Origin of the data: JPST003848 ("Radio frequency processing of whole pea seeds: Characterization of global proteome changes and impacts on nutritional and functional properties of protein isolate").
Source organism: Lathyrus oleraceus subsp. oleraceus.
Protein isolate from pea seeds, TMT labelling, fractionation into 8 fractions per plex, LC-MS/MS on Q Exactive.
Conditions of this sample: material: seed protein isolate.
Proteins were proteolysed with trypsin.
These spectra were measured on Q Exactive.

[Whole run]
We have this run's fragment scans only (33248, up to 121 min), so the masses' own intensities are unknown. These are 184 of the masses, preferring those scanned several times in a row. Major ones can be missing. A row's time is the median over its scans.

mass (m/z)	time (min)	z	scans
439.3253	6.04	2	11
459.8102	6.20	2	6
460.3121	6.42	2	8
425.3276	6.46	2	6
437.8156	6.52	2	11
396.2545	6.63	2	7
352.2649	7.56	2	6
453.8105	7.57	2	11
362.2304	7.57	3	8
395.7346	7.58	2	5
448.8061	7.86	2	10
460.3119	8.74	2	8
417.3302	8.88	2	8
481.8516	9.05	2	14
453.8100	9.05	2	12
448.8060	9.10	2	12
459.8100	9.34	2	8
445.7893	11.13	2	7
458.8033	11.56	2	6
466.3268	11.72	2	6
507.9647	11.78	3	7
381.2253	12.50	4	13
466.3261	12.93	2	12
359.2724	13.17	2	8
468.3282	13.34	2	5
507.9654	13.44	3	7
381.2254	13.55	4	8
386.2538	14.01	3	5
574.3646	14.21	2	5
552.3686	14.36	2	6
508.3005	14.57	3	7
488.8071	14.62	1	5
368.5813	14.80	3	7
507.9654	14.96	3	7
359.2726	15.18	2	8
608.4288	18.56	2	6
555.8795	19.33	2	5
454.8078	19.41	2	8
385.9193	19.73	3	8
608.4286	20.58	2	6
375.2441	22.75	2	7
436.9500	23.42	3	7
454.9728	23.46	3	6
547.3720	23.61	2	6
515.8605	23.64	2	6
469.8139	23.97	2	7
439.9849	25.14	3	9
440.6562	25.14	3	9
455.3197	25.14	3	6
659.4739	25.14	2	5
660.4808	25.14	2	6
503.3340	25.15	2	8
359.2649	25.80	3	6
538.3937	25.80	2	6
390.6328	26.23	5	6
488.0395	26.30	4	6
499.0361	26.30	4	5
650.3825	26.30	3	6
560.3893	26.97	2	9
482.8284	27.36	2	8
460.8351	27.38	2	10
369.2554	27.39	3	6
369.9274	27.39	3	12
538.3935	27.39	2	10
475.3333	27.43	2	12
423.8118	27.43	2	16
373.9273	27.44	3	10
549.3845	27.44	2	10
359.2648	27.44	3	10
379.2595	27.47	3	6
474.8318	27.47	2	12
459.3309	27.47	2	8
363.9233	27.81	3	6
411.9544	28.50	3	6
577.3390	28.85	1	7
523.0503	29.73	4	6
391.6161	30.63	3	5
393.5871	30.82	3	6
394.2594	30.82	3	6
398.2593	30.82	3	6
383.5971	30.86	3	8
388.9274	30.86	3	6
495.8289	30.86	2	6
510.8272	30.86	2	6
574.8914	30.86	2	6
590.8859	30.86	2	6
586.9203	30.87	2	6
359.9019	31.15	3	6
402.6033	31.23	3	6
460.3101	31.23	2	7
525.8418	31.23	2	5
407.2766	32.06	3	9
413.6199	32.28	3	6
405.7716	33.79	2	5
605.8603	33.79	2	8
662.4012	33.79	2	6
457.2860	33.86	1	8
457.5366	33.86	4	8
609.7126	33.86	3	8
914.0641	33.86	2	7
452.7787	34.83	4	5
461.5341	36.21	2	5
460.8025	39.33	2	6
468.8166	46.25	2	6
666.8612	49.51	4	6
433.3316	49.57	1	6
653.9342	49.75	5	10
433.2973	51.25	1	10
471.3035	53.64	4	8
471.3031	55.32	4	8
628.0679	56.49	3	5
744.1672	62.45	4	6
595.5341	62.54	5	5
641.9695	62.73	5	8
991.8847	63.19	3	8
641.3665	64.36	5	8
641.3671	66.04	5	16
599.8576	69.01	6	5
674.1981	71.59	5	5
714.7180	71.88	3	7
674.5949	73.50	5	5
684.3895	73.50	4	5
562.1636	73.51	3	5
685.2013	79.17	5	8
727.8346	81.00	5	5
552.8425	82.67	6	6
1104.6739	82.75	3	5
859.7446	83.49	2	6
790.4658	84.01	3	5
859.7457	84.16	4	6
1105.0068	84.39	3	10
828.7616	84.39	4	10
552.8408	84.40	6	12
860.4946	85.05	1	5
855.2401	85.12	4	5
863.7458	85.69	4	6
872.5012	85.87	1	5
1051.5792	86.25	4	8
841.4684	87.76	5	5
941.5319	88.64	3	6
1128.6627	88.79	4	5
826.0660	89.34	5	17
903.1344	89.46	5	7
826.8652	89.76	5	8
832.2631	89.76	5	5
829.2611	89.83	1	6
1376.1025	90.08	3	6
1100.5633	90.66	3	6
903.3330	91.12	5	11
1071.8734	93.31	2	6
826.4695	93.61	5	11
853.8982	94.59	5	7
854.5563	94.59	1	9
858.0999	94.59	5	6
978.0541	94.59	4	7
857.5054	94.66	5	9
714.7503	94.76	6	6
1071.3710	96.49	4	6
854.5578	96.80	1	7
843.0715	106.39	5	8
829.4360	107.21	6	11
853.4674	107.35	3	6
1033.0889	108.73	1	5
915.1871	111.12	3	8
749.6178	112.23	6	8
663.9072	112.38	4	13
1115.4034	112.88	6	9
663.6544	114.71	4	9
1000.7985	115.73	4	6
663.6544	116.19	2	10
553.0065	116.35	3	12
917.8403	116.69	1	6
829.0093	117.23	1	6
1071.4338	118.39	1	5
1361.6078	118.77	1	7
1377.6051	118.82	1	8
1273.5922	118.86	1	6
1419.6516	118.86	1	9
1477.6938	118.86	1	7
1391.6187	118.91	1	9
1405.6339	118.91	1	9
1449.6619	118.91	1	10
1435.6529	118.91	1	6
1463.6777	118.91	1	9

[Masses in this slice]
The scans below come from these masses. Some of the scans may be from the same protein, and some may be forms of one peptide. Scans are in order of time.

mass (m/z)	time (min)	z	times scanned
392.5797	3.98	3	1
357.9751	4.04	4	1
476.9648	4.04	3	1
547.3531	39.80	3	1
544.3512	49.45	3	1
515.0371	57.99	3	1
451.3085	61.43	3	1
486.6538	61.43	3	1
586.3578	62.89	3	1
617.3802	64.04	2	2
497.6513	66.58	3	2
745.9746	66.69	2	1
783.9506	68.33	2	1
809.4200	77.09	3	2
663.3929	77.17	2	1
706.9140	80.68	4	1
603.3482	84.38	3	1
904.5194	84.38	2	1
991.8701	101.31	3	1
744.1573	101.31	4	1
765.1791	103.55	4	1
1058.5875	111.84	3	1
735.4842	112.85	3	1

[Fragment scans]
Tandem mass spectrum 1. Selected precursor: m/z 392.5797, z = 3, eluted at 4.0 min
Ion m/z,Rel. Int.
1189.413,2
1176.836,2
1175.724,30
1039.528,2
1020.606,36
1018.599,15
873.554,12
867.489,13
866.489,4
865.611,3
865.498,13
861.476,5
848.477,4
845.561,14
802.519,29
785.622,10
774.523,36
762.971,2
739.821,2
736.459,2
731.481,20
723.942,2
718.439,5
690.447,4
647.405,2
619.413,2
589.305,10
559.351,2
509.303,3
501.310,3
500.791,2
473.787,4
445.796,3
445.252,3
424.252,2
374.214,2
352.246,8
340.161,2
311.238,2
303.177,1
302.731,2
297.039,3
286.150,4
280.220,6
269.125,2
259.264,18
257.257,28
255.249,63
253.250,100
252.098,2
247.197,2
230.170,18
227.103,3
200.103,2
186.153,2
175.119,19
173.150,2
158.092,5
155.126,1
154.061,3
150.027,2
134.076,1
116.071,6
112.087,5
Peak identities:
a4: 774.523
parent: 1175.724
b4: 802.519
b3: 731.481
y1: 175.119
cleaved tag: 230.170
a5: 845.561
b5: 873.554
y6: 589.305
immonium R-NH3: 112.087
y1-NH3: 158.092
y2-NH3: 286.150
y4: 445.252
b6++: 501.310
y3: 374.214
y2: 303.177
Sequence: [+229.1629]-K[+229.1629]GSAAQR (98%)

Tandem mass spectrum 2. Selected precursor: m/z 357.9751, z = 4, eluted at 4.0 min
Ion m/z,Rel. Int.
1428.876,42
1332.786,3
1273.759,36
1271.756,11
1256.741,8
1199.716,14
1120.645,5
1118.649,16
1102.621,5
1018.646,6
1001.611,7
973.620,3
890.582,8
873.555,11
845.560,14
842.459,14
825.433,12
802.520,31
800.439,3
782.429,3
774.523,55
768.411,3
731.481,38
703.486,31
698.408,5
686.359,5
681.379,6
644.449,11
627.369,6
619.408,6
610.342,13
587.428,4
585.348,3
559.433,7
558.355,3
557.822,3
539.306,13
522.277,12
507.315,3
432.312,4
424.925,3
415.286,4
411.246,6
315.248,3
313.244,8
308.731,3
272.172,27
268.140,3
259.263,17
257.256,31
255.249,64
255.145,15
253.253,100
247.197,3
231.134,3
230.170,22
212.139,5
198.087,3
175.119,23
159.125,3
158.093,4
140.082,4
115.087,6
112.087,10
Relative to scan 1, the neutral mass is about 253.15 Da heavier. Shared peaks include that scan's b3, b4, b5 and y1. Shifted by that mass: scan 1's y3 to 627.369 (y5 here), y4 to 698.408 (y6 here), y6 to 842.459 (y8 here).
Peak identities:
a4: 774.523
parent: 1428.876
b3: 731.481
b4: 802.520
a3: 703.486
y2: 272.172
y1: 175.119
cleaved tag: 230.170
y2-NH3: 255.145
y8: 842.459
a5: 845.560
y5-NH3: 610.342
y4-NH3: 539.306
y8-NH3: 825.433
b5: 873.555
b2: 644.449
immonium R-NH3: 112.087
b6: 1001.611
a1: 559.433
y6-NH3: 681.379
y5: 627.369
y3-NH3: 411.246
y6: 698.408
b1: 587.428
y1-NH3: 158.093
y7-NH3: 768.411
a6: 973.620
Sequence: [+229.1629]-K[+229.1629]GSAAQRPR (99%)

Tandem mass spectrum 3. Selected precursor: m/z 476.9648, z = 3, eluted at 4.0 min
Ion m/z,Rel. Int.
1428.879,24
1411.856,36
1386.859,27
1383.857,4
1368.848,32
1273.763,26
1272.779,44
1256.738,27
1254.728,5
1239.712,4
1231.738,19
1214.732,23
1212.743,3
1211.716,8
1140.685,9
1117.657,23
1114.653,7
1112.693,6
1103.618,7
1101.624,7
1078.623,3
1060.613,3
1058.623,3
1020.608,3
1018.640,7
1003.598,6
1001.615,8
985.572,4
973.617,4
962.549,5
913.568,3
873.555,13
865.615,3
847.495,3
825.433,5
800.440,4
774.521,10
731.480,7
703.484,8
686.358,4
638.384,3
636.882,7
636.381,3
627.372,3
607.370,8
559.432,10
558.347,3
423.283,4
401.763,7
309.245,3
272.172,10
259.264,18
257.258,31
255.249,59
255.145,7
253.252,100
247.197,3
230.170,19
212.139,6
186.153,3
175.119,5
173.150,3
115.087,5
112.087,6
The same neutral mass as scan 2, at another charge and at about the same time. Recurring here: scan 2's b3, b5, b6, y1, y2 and y5.
Peak identities:
parent: 1428.879
cleaved tag: 230.170
b5: 873.555
y2: 272.172
a1: 559.432
b7-NH3: 1140.685
b6: 1001.615
a3: 703.484
y2-NH3: 255.145
b3: 731.480
b4++: 401.763
immonium R-NH3: 112.087
y8-NH3: 825.433
y1: 175.119
a6: 973.617
y5: 627.372
Sequence: [+229.1629]-K[+229.1629]GSAAQRPR (90%)

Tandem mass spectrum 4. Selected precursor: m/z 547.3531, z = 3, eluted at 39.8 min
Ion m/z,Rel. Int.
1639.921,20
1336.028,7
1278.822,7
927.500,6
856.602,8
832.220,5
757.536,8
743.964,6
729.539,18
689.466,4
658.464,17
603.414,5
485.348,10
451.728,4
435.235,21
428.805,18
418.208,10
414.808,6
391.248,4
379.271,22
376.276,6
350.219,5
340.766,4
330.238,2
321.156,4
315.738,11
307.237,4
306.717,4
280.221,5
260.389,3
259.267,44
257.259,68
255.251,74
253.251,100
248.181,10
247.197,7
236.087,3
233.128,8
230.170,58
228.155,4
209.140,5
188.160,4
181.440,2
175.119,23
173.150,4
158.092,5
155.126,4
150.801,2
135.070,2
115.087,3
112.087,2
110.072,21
Peak identities:
cleaved tag: 230.170
y1: 175.119
b3++: 379.271
immonium H: 110.072
y3: 435.235
b4++: 428.805
a3: 729.539
b2: 658.464
y3-NH3: 418.208
b5++: 485.348
b4: 856.602
b3: 757.536
b7++: 603.414
int. VIH: 350.219
y1-NH3: 158.092
y2-NH3: 321.156
immonium R-NH3: 112.087
Sequence: [+229.1629]-K[+229.1629]AVVIHVPYR (99%)

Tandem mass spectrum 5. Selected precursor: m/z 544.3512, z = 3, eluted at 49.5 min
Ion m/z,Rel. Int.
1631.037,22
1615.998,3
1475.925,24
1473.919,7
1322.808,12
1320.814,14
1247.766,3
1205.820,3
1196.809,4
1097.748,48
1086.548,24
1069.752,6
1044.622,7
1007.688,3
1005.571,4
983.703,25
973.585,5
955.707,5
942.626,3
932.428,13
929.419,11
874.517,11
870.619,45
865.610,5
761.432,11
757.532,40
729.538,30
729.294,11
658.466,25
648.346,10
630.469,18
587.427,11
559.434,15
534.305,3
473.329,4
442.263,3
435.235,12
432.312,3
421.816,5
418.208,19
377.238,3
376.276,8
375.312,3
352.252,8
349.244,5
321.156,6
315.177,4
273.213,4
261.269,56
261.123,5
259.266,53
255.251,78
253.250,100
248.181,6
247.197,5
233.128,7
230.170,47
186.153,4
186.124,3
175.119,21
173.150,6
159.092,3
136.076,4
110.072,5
Peak identities:
b6: 1097.748
cleaved tag: 230.170
b4: 870.619
b3: 757.532
a3: 729.538
b5: 983.703
b2: 658.466
parent: 1631.037
y1: 175.119
y3-NH3: 418.208
a2: 630.469
a1: 559.434
y3: 435.235
y7: 874.517
y6: 761.432
b1: 587.427
y5: 648.346
y9: 1044.622
a6: 1069.752
y2-NH3: 321.156
a5: 955.707
y8: 973.585
b7: 1196.809
immonium Y: 136.076
y4: 534.305
Sequence: [+229.1629]-K[+229.1629]AVLINVPYR (99%)

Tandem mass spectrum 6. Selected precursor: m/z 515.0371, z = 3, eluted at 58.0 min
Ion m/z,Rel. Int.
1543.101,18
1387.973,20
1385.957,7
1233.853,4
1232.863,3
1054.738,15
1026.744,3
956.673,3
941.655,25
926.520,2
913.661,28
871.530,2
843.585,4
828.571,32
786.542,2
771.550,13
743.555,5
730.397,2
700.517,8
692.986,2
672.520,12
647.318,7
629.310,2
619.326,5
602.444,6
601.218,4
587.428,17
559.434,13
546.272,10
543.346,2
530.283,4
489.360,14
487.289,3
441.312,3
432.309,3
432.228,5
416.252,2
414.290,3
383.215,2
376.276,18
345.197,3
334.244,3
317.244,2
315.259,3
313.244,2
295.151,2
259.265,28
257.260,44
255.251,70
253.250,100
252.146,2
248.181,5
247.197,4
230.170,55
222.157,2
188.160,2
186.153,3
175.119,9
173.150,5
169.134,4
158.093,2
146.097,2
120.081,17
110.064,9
Peak identities:
cleaved tag: 230.170
b4: 828.571
a5: 913.661
b5: 941.655
y1: 376.276
parent: 1543.101
b1: 587.428
b6: 1054.738
y2: 489.360
a1: 559.434
b3: 771.550
a2: 672.520
b2: 700.517
y3: 602.444
a3: 743.555
y6: 843.585
y7: 956.673
a6: 1026.744
Sequence: [+229.1629]-K[+229.1629]LAGLILK[+229.1629] (99%)

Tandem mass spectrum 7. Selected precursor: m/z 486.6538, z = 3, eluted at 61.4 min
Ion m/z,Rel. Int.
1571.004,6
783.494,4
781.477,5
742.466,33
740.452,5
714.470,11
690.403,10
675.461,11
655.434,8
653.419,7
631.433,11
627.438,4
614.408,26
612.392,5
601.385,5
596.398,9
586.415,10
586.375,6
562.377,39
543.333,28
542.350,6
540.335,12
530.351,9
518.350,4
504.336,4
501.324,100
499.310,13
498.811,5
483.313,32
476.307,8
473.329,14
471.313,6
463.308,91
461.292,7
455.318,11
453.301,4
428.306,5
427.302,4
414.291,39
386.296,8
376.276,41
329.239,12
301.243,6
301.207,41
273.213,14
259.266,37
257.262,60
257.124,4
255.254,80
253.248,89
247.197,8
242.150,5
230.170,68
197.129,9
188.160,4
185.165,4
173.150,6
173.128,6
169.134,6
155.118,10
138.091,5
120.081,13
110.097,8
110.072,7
Peak identities:
cleaved tag: 230.170
y1: 376.276
b4: 655.434
b2: 471.313
b3: 542.350
y3-NH3: 586.375
b2-H2O: 453.301
y2: 504.336
a4: 627.438
Sequence: [+229.1629]-QLALTVVQK[+229.1629] (75%)

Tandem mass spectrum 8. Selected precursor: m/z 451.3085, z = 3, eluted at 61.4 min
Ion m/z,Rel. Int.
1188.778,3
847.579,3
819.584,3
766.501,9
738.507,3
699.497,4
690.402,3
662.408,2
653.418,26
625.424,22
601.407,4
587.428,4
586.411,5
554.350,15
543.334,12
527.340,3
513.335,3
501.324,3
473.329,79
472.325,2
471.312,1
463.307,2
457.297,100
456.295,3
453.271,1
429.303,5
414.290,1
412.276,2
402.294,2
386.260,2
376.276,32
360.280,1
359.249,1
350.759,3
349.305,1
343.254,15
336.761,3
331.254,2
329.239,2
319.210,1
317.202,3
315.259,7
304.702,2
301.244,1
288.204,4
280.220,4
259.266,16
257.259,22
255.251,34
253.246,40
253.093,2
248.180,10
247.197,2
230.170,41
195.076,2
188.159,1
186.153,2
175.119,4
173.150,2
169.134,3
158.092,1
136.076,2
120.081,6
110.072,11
Peak identities:
y2: 473.329
cleaved tag: 230.170
y1: 376.276
b5: 653.418
a5: 625.424
b6: 766.501
y3: 586.411
y4: 699.497
a6: 738.507
y1-NH3: 359.249
Sequence: [+229.1629]-GLPVGLLPK[+229.1629] (65%)

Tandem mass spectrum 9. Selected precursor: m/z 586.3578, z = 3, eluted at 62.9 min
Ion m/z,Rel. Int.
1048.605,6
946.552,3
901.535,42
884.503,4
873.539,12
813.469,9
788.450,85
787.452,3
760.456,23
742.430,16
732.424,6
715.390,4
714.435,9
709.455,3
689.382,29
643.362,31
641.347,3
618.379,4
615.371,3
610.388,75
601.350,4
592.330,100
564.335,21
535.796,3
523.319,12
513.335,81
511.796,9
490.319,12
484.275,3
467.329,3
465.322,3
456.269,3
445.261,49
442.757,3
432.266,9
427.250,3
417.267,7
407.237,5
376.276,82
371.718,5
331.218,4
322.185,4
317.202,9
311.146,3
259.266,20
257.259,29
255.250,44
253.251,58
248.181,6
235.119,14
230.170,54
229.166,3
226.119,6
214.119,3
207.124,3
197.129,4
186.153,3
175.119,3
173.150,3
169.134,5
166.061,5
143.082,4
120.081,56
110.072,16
Peak identities:
b3: 592.330
b5: 788.450
y1: 376.276
y2: 513.335
y3: 610.388
immonium F: 120.081
cleaved tag: 230.170
b2: 445.261
b6: 901.535
b4: 689.382
a5: 760.456
a3: 564.335
immonium H: 110.072
int. PH: 235.119
a6: 873.539
b1: 317.202
a2: 417.267
b7: 1048.605
int. PV-CO: 169.134
int. PV: 197.129
b6-NH3: 884.503
y4: 709.455
int. PH-CO: 207.124
b2-H2O: 427.250
Sequence: [+229.1629]-SQFPVLFVPHK[+229.1629] (99%)
Looks chimeric with: [+229.1629]-TTPGGVAATMAAAATLNQNK[+229.1629]/4 at m/z 587.33, with b2 432.266, y2 490.319, y3 618.379, b5 643.362, y4 732.424, b6 742.430, b7 813.469, y6 946.552

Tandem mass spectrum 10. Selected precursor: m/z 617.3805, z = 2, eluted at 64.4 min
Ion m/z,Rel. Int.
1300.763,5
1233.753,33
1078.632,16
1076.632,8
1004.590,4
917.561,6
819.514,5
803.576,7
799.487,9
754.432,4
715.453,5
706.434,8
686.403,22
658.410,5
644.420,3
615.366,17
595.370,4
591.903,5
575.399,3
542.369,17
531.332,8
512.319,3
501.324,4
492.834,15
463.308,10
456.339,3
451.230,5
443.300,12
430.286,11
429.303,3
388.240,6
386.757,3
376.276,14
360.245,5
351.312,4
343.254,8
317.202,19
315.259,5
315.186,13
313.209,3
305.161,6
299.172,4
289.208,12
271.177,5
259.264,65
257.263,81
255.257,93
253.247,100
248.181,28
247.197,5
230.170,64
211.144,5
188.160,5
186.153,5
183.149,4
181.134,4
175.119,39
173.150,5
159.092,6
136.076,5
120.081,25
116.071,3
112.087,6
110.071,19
Peak identities:
cleaved tag: 230.170
y1: 175.119
parent: 1233.753
immonium F: 120.081
b5: 686.403
b1: 317.202
b4: 615.366
a1: 289.208
b6: 799.487
y4-NH3: 531.332
immonium R-NH3: 112.087
y8: 917.561
y2-NH3: 305.161
b2: 388.240
a5: 658.410
a2: 360.245
b3: 501.324
Sequence: [+229.1629]-SALNALLFR (99%)

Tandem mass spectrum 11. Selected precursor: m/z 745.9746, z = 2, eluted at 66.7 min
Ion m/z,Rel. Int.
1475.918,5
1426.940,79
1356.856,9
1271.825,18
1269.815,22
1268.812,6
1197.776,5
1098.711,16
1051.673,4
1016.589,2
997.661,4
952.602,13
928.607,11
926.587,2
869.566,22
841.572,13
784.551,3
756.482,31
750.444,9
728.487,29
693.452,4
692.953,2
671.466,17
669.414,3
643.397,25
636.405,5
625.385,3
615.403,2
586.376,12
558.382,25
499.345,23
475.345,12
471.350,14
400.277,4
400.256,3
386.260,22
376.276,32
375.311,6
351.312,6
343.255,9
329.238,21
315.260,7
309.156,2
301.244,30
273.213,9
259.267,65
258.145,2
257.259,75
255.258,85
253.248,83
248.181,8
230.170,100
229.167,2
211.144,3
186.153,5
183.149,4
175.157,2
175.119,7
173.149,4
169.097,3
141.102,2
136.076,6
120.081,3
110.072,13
Peak identities:
cleaved tag: 230.170
y1: 376.276
b6: 756.482
a1: 301.244
a6: 728.487
a4: 558.382
b5: 643.397
b3: 499.345
b7: 869.566
b2: 386.260
b1: 329.238
y4-CH4SO: 671.466
y9-CH4SO: 1098.711
a3: 471.350
a7: 841.572
b8-CH4SO: 952.602
b4: 586.376
y2: 475.345
y7-CH4SO: 928.607
b9-CH4SO: 1051.673
b5-H2O: 625.385
y5-CH4SO: 784.551
int. GLS: 258.145
a5: 615.403
Sequence: [+229.1629]-VGLSGILM[+15.9949]VK[+229.1629] (99%)

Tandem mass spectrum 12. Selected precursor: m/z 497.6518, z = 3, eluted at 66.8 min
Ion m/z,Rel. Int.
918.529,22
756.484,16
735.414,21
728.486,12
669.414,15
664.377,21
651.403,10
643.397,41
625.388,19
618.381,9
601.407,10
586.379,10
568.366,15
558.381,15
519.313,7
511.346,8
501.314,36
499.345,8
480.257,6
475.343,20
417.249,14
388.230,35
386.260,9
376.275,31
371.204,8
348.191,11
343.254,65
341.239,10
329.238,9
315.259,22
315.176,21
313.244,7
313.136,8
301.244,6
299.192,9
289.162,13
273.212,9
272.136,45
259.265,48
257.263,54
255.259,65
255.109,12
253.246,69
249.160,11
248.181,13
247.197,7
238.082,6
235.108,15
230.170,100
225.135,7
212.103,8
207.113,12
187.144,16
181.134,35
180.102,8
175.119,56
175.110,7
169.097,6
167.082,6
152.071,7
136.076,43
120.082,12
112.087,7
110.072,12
The same neutral mass as scan 11, at another charge and at about the same time. The peaks in common include scan 11's b1, b2, b3, b4, b5, b6, y1 and y2.
Peak identities:
cleaved tag: 230.170
b5: 643.397
y1: 376.275
y2: 475.343
b5-H2O: 625.388
b6: 756.484
b4-H2O: 568.366
a4: 558.381
a6: 728.486
b4: 586.379
b2: 386.260
b1: 329.238
b3: 499.345
a1: 301.244
Sequence: [+229.1629]-VGLSGILM[+15.9949]VK[+229.1629] (90%)

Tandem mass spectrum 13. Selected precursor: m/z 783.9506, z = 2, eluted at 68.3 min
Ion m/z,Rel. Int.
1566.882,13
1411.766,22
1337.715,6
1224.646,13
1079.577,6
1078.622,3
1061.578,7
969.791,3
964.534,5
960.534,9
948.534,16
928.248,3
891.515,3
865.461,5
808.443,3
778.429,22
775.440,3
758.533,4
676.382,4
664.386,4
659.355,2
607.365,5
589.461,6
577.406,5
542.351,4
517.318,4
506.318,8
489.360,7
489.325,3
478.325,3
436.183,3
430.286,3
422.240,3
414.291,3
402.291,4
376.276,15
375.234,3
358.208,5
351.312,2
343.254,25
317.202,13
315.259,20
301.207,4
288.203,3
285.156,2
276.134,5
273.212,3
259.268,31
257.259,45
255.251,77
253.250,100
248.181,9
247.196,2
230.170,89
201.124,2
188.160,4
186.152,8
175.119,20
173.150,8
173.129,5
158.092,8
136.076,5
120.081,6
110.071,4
Peak identities:
cleaved tag: 230.170
b1: 343.254
b5: 778.429
y1: 175.119
a1: 315.259
b7: 948.534
y11: 1224.646
parent: 1566.882
y9: 960.534
b2: 506.318
y1-NH3: 158.092
y10: 1061.578
b8: 1079.577
b3: 607.365
immonium Y: 136.076
y3-NH3: 358.208
y6: 676.382
b4: 664.386
parent-NH3++: 775.440
a2: 478.325
y2: 288.203
b6: 891.515
y3: 375.234
int. YTGN: 436.183
int. GNL: 285.156
y6-NH3: 659.355
Sequence: [+229.1629]-LYTGNLGMISLR (99%)
Looks chimeric with: [+229.1629]-SISSGFGVLLK[+229.1629]/2 at m/z 783.49, with y1 376.276, b2 430.286, y2 489.360, b3 517.318, y5 758.533, b6 808.443, b7 865.461, b8 964.534

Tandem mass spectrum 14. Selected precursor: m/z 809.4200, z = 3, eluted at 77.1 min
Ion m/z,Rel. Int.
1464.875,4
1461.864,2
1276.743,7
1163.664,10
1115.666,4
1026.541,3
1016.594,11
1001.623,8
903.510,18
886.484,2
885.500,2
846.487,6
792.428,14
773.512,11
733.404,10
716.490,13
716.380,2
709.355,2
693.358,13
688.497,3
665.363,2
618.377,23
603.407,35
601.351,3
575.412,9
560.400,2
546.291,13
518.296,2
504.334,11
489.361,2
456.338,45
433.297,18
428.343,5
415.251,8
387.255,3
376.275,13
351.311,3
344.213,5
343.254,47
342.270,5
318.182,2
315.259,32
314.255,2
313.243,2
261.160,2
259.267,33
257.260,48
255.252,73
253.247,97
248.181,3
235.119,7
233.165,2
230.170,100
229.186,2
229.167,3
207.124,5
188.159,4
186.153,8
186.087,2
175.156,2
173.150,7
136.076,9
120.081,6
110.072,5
Peak identities: none made
Sequence: unassigned

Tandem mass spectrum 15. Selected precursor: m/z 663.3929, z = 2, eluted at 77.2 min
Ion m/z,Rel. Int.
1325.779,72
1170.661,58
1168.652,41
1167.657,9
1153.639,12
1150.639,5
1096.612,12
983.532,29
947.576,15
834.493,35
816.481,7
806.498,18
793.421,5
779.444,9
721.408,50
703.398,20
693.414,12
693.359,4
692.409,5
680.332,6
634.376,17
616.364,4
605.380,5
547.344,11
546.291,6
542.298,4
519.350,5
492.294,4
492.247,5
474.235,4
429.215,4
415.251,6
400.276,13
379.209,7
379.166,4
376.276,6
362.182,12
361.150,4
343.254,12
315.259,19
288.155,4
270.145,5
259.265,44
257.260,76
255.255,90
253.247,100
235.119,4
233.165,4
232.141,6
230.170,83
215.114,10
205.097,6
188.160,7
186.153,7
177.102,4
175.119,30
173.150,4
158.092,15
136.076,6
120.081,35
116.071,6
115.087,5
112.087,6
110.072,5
Peak identities:
cleaved tag: 230.170
parent: 1325.779
b5: 721.408
immonium F: 120.081
b6: 834.493
y1: 175.119
y9: 983.532
b5-H2O: 703.398
a1: 315.259
a6: 806.498
b4: 634.376
y1-NH3: 158.092
b7: 947.576
b2: 400.276
y3-NH3: 362.182
b1: 343.254
a5: 693.414
b3: 547.344
y2-NH3: 215.114
y7: 779.444
b6-H2O: 816.481
y3: 379.209
immonium R-NH3: 112.087
y2: 232.141
int. SSL-H2O: 270.145
a3: 519.350
y6: 692.409
y5: 605.380
y4: 492.294
b4-H2O: 616.364
int. SSL: 288.155
Sequence: [+229.1629]-LGFSSLLFGR (99%)

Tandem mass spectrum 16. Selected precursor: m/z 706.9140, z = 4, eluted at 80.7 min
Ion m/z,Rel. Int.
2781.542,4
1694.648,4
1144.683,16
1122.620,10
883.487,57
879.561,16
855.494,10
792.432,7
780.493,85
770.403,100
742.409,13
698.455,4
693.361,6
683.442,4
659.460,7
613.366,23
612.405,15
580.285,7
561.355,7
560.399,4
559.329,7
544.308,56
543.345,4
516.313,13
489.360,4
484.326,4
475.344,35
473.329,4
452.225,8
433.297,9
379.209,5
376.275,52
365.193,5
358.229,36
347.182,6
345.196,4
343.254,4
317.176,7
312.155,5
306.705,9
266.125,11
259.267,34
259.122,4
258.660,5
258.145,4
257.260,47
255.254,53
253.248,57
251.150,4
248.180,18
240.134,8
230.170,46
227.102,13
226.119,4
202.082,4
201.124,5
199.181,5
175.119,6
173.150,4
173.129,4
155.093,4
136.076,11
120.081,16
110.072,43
Peak identities:
b4: 770.403
y5: 780.493
b5: 883.487
b2: 544.308
y1: 376.275
cleaved tag: 230.170
immonium H: 110.072
b1: 358.229
y2: 475.344
a3: 613.366
y8: 1144.683
y6: 879.561
y3: 612.405
a4: 742.409
int. PE: 227.102
a2: 516.313
int. HQ: 266.125
a5: 855.494
b8-H2O: 1122.620
y3++: 306.705
int. SNIH: 452.225
int. IGS-H2O: 240.134
int. IHQ: 379.209
int. NIH: 365.193
int. SL: 201.124
y4: 683.442
int. IGS: 258.145
int. IH: 251.150
int. SN: 202.082
int. SL-CO: 173.129
Sequence: [+229.1629]-QWPELIGSLLSNIHQVPAHVK[+229.1629] (99%)

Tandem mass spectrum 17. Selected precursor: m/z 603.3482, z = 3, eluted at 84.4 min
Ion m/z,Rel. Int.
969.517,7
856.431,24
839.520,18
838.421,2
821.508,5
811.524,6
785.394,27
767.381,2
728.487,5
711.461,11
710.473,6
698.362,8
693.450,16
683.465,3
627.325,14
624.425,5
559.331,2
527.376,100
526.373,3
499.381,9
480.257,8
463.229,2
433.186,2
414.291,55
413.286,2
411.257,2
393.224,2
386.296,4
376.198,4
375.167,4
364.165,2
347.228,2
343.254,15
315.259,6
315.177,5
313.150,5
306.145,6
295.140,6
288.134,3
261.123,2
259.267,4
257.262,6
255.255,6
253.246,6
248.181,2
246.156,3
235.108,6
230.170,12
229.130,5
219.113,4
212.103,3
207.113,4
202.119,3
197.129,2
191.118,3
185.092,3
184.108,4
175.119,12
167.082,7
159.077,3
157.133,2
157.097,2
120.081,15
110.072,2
Peak identities:
b3: 527.376
b2: 414.291
y7: 785.394
y8: 856.431
b6: 839.520
b5-H2O: 693.450
b1: 343.254
immonium F: 120.081
y5: 627.325
y1: 175.119
cleaved tag: 230.170
b5: 711.461
a3: 499.381
y6: 698.362
y4: 480.257
int. PS-H2O: 167.082
y9: 969.517
a1: 315.259
a6: 811.524
int. FS: 235.108
int. SAF: 306.145
int. PSQ-H2O: 295.140
y2-NH3: 229.130
b4: 624.425
int. PSQ: 313.150
b6-H2O: 821.508
y3-NH3: 376.198
int. FS-CO: 207.113
a2: 386.296
int. AF: 219.113
int. SAF-H2O: 288.134
a5: 683.465
int. AF-CO: 191.118
int. PS: 185.092
int. AS: 159.077
y2: 246.156
y4-NH3: 463.229
y3: 393.224
int. PS-CO: 157.097
y8-H2O: 838.421
y7-H2O: 767.381
Sequence: [+229.1629]-IALPSQLASAFSFAR (99%)

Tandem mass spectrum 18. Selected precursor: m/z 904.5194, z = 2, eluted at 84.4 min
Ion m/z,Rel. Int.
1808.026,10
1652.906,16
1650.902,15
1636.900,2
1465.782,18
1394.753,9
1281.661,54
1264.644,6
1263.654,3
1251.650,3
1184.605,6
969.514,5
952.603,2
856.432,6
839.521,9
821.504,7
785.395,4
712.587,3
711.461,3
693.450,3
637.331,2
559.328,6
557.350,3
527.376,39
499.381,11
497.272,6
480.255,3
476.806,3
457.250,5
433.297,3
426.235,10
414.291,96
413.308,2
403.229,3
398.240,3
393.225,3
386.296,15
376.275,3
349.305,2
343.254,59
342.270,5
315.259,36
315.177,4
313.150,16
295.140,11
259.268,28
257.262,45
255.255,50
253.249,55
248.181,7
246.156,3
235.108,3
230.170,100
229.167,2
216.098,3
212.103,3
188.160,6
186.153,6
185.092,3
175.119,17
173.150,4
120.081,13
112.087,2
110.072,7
The same neutral mass as scan 17, in a different charge state and at about the same time. Shared peaks include that scan's b6, y1, y2, y3, y4, y7, y8 and y9.
Peak identities:
cleaved tag: 230.170
b2: 414.291
b1: 343.254
y12: 1281.661
b3: 527.376
a1: 315.259
y14: 1465.782
y1: 175.119
int. PSQ: 313.150
a2: 386.296
immonium F: 120.081
int. PSQ-H2O: 295.140
a3: 499.381
parent: 1808.026
int. LPSQ: 426.235
y13: 1394.753
b6: 839.521
b6-H2O: 821.504
y8: 856.432
int. PSQLA: 497.272
y11: 1184.605
y9: 969.514
y7: 785.395
b5: 711.461
y4: 480.255
int. FS: 235.108
y2: 246.156
b5-H2O: 693.450
y3: 393.225
int. PS: 185.092
y12-H2O: 1263.654
int. SQ: 216.098
b7: 952.603
immonium R-NH3: 112.087
Sequence: [+229.1629]-IALPSQLASAFSFAR (99%)

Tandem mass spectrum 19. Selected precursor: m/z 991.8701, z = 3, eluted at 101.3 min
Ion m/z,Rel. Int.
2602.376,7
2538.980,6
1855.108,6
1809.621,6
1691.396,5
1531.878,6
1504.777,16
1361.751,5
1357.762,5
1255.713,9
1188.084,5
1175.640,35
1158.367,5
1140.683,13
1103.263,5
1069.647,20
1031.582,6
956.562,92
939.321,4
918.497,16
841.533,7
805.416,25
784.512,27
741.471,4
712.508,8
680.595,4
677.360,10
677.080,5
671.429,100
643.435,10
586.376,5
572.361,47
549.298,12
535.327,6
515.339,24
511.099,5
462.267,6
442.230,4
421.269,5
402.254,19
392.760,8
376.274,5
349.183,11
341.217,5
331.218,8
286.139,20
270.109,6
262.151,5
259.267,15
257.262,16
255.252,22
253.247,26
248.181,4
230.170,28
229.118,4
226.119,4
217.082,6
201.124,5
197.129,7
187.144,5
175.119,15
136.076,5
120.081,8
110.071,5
Peak identities:
b5: 671.429
b8: 956.562
b4: 572.361
y11: 1175.640
cleaved tag: 230.170
b6: 784.512
y7: 805.416
b3: 515.339
int. LGD: 286.139
b9: 1069.647
b2: 402.254
y8: 918.497
y15: 1504.777
y1: 175.119
b10: 1140.683
y5: 549.298
y3: 349.183
y6: 677.360
a5: 643.435
b11: 1255.713
b1: 331.218
b7: 841.533
y9: 1031.582
y4: 462.267
int. DT: 217.082
int. AIGV: 341.217
int. SL: 201.124
y2: 262.151
int. DL: 229.118
Sequence: [+229.1629]-TAIGVLGDLADTLGSNAGSLIQQSLSSR (99%)

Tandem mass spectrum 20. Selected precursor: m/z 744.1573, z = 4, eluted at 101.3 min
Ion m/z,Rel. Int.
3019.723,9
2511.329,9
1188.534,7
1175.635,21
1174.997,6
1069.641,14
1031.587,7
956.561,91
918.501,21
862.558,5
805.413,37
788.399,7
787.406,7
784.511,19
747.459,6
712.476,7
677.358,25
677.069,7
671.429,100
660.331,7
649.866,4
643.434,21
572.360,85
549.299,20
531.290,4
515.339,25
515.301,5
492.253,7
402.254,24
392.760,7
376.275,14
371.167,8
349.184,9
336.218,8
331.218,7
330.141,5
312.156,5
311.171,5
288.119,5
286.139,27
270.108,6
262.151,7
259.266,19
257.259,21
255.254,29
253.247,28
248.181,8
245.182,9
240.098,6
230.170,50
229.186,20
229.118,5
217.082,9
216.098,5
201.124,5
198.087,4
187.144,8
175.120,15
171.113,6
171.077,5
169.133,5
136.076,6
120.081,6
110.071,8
The same neutral mass as scan 19, in a different charge state and at about the same time. Recurring here: scan 19's y2, y3, y5, y6, y7, y8, y9 and y11.
Peak identities:
b5: 671.429
b8: 956.561
b4: 572.360
cleaved tag: 230.170
y7: 805.413
int. LGD: 286.139
y6: 677.358
b3: 515.339
b2: 402.254
y8: 918.501
y11: 1175.635
a5: 643.434
y5: 549.299
b6: 784.511
y1: 175.120
b9: 1069.641
y3: 349.184
int. DT: 217.082
b1: 331.218
y2: 262.151
y7-H2O: 787.406
y9: 1031.587
y6-NH3: 660.331
int. ADT-H2O: 270.108
int. IG: 171.113
int. DL: 229.118
int. ADT: 288.119
int. SL: 201.124
int. GSNA: 330.141
int. QS: 216.098
y5-H2O: 531.290
int. QS-H2O: 198.087
Sequence: [+229.1629]-TAIGVLGDLADTLGSNAGSLIQQSLSSR (99%)

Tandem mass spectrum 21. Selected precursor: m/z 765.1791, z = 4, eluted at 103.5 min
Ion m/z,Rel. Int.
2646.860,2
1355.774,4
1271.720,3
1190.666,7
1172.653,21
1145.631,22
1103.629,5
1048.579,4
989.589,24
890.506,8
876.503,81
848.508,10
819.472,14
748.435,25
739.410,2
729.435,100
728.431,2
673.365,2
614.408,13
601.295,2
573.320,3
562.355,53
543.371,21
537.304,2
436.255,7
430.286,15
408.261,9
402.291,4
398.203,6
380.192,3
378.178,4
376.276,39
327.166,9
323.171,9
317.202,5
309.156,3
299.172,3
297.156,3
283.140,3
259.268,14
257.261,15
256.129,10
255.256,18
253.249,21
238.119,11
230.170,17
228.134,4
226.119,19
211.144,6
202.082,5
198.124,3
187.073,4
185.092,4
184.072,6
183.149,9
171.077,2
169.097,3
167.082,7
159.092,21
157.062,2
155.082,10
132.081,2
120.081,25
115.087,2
Peak identities:
b5: 729.435
b6: 876.503
y2: 562.355
y1: 376.276
immonium F: 120.081
y3: 748.435
b7: 989.589
y8: 1145.631
b9-H2O: 1172.653
b3: 543.371
immonium W: 159.092
int. PGA: 226.119
cleaved tag: 230.170
b2: 430.286
y4: 819.472
b4: 614.408
int. TPG-H2O: 238.119
a6: 848.508
int. PG: 155.082
int. TPG: 256.129
int. TPGA: 327.166
int. PGAP: 323.171
int. PL-CO: 183.149
y5: 890.506
int. PGAPL: 436.255
b9: 1190.666
int. PS-H2O: 167.082
int. NS-H2O: 184.072
int. PL: 211.144
int. PSAAA: 398.203
b8: 1103.629
b1: 317.202
int. NS: 202.082
int. AD: 187.073
a2: 402.291
y7: 1048.579
y10: 1355.774
int. IN: 228.134
int. PS: 185.092
y8++: 573.320
int. AP: 169.097
b10-H2O: 1271.720
int. PLPSAA: 537.304
Sequence: [+229.1629]-SIIADFINSVSTPGAPLPSAAAWWK[+229.1629] (99%)

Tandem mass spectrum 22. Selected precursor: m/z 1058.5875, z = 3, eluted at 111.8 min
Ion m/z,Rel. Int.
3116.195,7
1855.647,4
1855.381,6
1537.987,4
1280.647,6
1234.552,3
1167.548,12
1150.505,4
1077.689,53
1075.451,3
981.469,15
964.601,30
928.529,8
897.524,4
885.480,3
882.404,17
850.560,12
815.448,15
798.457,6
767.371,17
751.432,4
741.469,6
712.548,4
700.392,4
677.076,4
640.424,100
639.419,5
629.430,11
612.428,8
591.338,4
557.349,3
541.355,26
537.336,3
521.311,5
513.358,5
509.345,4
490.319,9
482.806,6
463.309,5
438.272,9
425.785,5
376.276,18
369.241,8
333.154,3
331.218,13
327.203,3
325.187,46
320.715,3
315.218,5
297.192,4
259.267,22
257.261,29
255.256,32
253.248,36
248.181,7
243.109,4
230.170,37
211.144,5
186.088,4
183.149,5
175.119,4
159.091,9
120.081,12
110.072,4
Peak identities:
b4: 640.424
b8: 1077.689
int. PLN: 325.187
cleaved tag: 230.170
b7: 964.601
b3: 541.355
y1: 376.276
y5: 882.404
y4: 767.371
y6: 981.469
b1: 331.218
immonium F: 120.081
y7: 1167.548
b6: 850.560
int. PLNL: 438.272
immonium W: 159.091
y2: 490.319
a4: 612.428
int. PL: 211.144
int. PL-CO: 183.149
a3: 513.358
int. QN: 243.109
int. GQ: 186.088
int. GQF: 333.154
int. PLNLV: 537.336
int. NLV: 327.203
Sequence: [+229.1629]-TPLVPLNLVVDLGGQFLWVDC[+45.9877]QNK[+229.1629] via the M+1 peak (90%)

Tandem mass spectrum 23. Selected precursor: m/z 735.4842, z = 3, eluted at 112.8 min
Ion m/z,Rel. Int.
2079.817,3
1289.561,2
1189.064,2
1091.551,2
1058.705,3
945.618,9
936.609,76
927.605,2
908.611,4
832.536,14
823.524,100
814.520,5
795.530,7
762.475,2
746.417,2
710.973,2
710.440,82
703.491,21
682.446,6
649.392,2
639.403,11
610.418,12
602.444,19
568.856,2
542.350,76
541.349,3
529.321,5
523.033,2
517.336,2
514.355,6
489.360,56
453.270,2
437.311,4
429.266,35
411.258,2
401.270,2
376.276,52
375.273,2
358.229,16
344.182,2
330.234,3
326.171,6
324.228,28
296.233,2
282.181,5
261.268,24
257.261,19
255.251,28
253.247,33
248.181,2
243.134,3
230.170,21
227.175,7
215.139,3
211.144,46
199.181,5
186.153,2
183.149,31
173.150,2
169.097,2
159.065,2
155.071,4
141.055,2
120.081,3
Peak identities:
b6: 823.524
b5: 710.440
b3: 542.350
b7: 936.609
y2: 489.360
y1: 376.276
int. LP: 211.144
b2: 429.266
int. LP-CO: 183.149
int. LIP: 324.228
cleaved tag: 230.170
y4: 703.491
y3: 602.444
b1: 358.229
y5: 832.536
b4: 639.403
y6: 945.618
int. LI: 227.175
a6: 795.530
a5: 682.446
a3: 514.355
int. LET-H2O: 326.171
int. LI-CO: 199.181
int. ALP: 282.181
y5-H2O: 814.520
int. LIPL: 437.311
a7: 908.611
y7: 1058.705
a1: 330.234
int. LE: 243.134
int. TL: 215.139
int. PA: 169.097
int. LET: 344.182
y6-H2O: 927.605
a2: 401.270
b2-H2O: 411.258
Sequence: [+229.1629]-QALPALIPLLLETLLK[+229.1629] (99%)

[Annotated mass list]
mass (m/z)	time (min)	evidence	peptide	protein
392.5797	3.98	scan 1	[+229.1629]-K[+229.1629]GSAAQR	40S ribosomal protein S7 (A0A9D4YMG3)
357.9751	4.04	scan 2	[+229.1629]-K[+229.1629]GSAAQRPR	40S ribosomal protein S7 (A0A9D4YMG3)
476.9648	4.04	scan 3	[+229.1629]-K[+229.1629]GSAAQRPR	40S ribosomal protein S7 (A0A9D4YMG3)
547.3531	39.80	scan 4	[+229.1629]-K[+229.1629]AVVIHVPYR	a variant or close relative of 40S ribosomal protein S7 (A0A9D4YMG3)
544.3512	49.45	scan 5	[+229.1629]-K[+229.1629]AVLINVPYR	40S ribosomal protein S7 (A0A9D4YMG3)
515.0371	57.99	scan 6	[+229.1629]-K[+229.1629]LAGLILK[+229.1629]	Importin subunit beta-1 (A0A9D5AHA8)
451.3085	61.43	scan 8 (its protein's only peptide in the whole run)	[+229.1629]-GLPVGLLPK[+229.1629] (uncertain)	Uncharacterized protein (A0A9D4Y030), if the peptide is right (rests on one peptide)
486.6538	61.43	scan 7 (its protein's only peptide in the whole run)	[+229.1629]-QLALTVVQK[+229.1629] (uncertain)	WPP domain-containing protein (A0A9D5A7S2), if the peptide is right (rests on one peptide)
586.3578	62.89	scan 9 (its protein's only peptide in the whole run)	[+229.1629]-SQFPVLFVPHK[+229.1629]	Protein SSUH2 homolog (A0A9D4Y124) (rests on one peptide)
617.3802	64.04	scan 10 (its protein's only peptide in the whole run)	[+229.1629]-SALNALLFR	AAA+ ATPase domain-containing protein (A0A9D4YJR3) (rests on one peptide)
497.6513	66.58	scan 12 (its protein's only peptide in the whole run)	[+229.1629]-VGLSGILM[+15.9949]VK[+229.1629]	Amine oxidase (A0A9D4WPS3) (rests on one peptide)
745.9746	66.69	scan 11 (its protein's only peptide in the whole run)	[+229.1629]-VGLSGILM[+15.9949]VK[+229.1629]	Amine oxidase (A0A9D4WPS3) (rests on one peptide)
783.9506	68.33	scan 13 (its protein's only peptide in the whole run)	[+229.1629]-LYTGNLGMISLR	alanine--glyoxylate transaminase (A0A9D4VJC9) (rests on one peptide)
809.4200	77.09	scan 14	unknown	-
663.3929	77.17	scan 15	[+229.1629]-LGFSSLLFGR	GLC7-interacting protein 2 (A0A9D4W6E2)
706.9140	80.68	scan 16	[+229.1629]-QWPELIGSLLSNIHQVPAHVK[+229.1629]	Importin subunit beta-1 (A0A9D5AHA8)
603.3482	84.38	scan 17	[+229.1629]-IALPSQLASAFSFAR	GLC7-interacting protein 2 (A0A9D4W6E2)
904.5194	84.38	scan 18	[+229.1629]-IALPSQLASAFSFAR	GLC7-interacting protein 2 (A0A9D4W6E2)
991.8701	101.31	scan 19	[+229.1629]-TAIGVLGDLADTLGSNAGSLIQQSLSSR	Importin subunit beta-1 (A0A9D5AHA8)
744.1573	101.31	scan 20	[+229.1629]-TAIGVLGDLADTLGSNAGSLIQQSLSSR	Importin subunit beta-1 (A0A9D5AHA8)
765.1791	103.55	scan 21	[+229.1629]-SIIADFINSVSTPGAPLPSAAAWWK[+229.1629]	Protein EXORDIUM-like 2 (A0A9D4ZV85)
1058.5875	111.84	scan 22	[+229.1629]-TPLVPLNLVVDLGGQFLWVDC[+45.9877]QNK[+229.1629] via the M+1 peak	GLC7-interacting protein 2 (A0A9D4W6E2)
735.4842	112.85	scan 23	[+229.1629]-QALPALIPLLLETLLK[+229.1629]	Importin subunit beta-1 (A0A9D5AHA8)

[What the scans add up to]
- Scans 1, 2, 3, 4 and 5: 4 peptides of 40S ribosomal protein S7 (KIW84_011020, A0A9D4YMG3) or of its close relatives.
- Scans 6, 16, 19, 20 and 23: 4 peptides of Importin subunit beta-1 (KIW84_052354, A0A9D5AHA8). These scans cover residues 57-64, 128-148, 316-331 and 813-840 of its 871 residues.
- Scans 15, 17, 18 and 22: 3 peptides of GLC7-interacting protein 2 (KIW84_061702, A0A9D4W6E2). These scans cover residues 54-77, 186-200 and 414-423 of its 436 residues.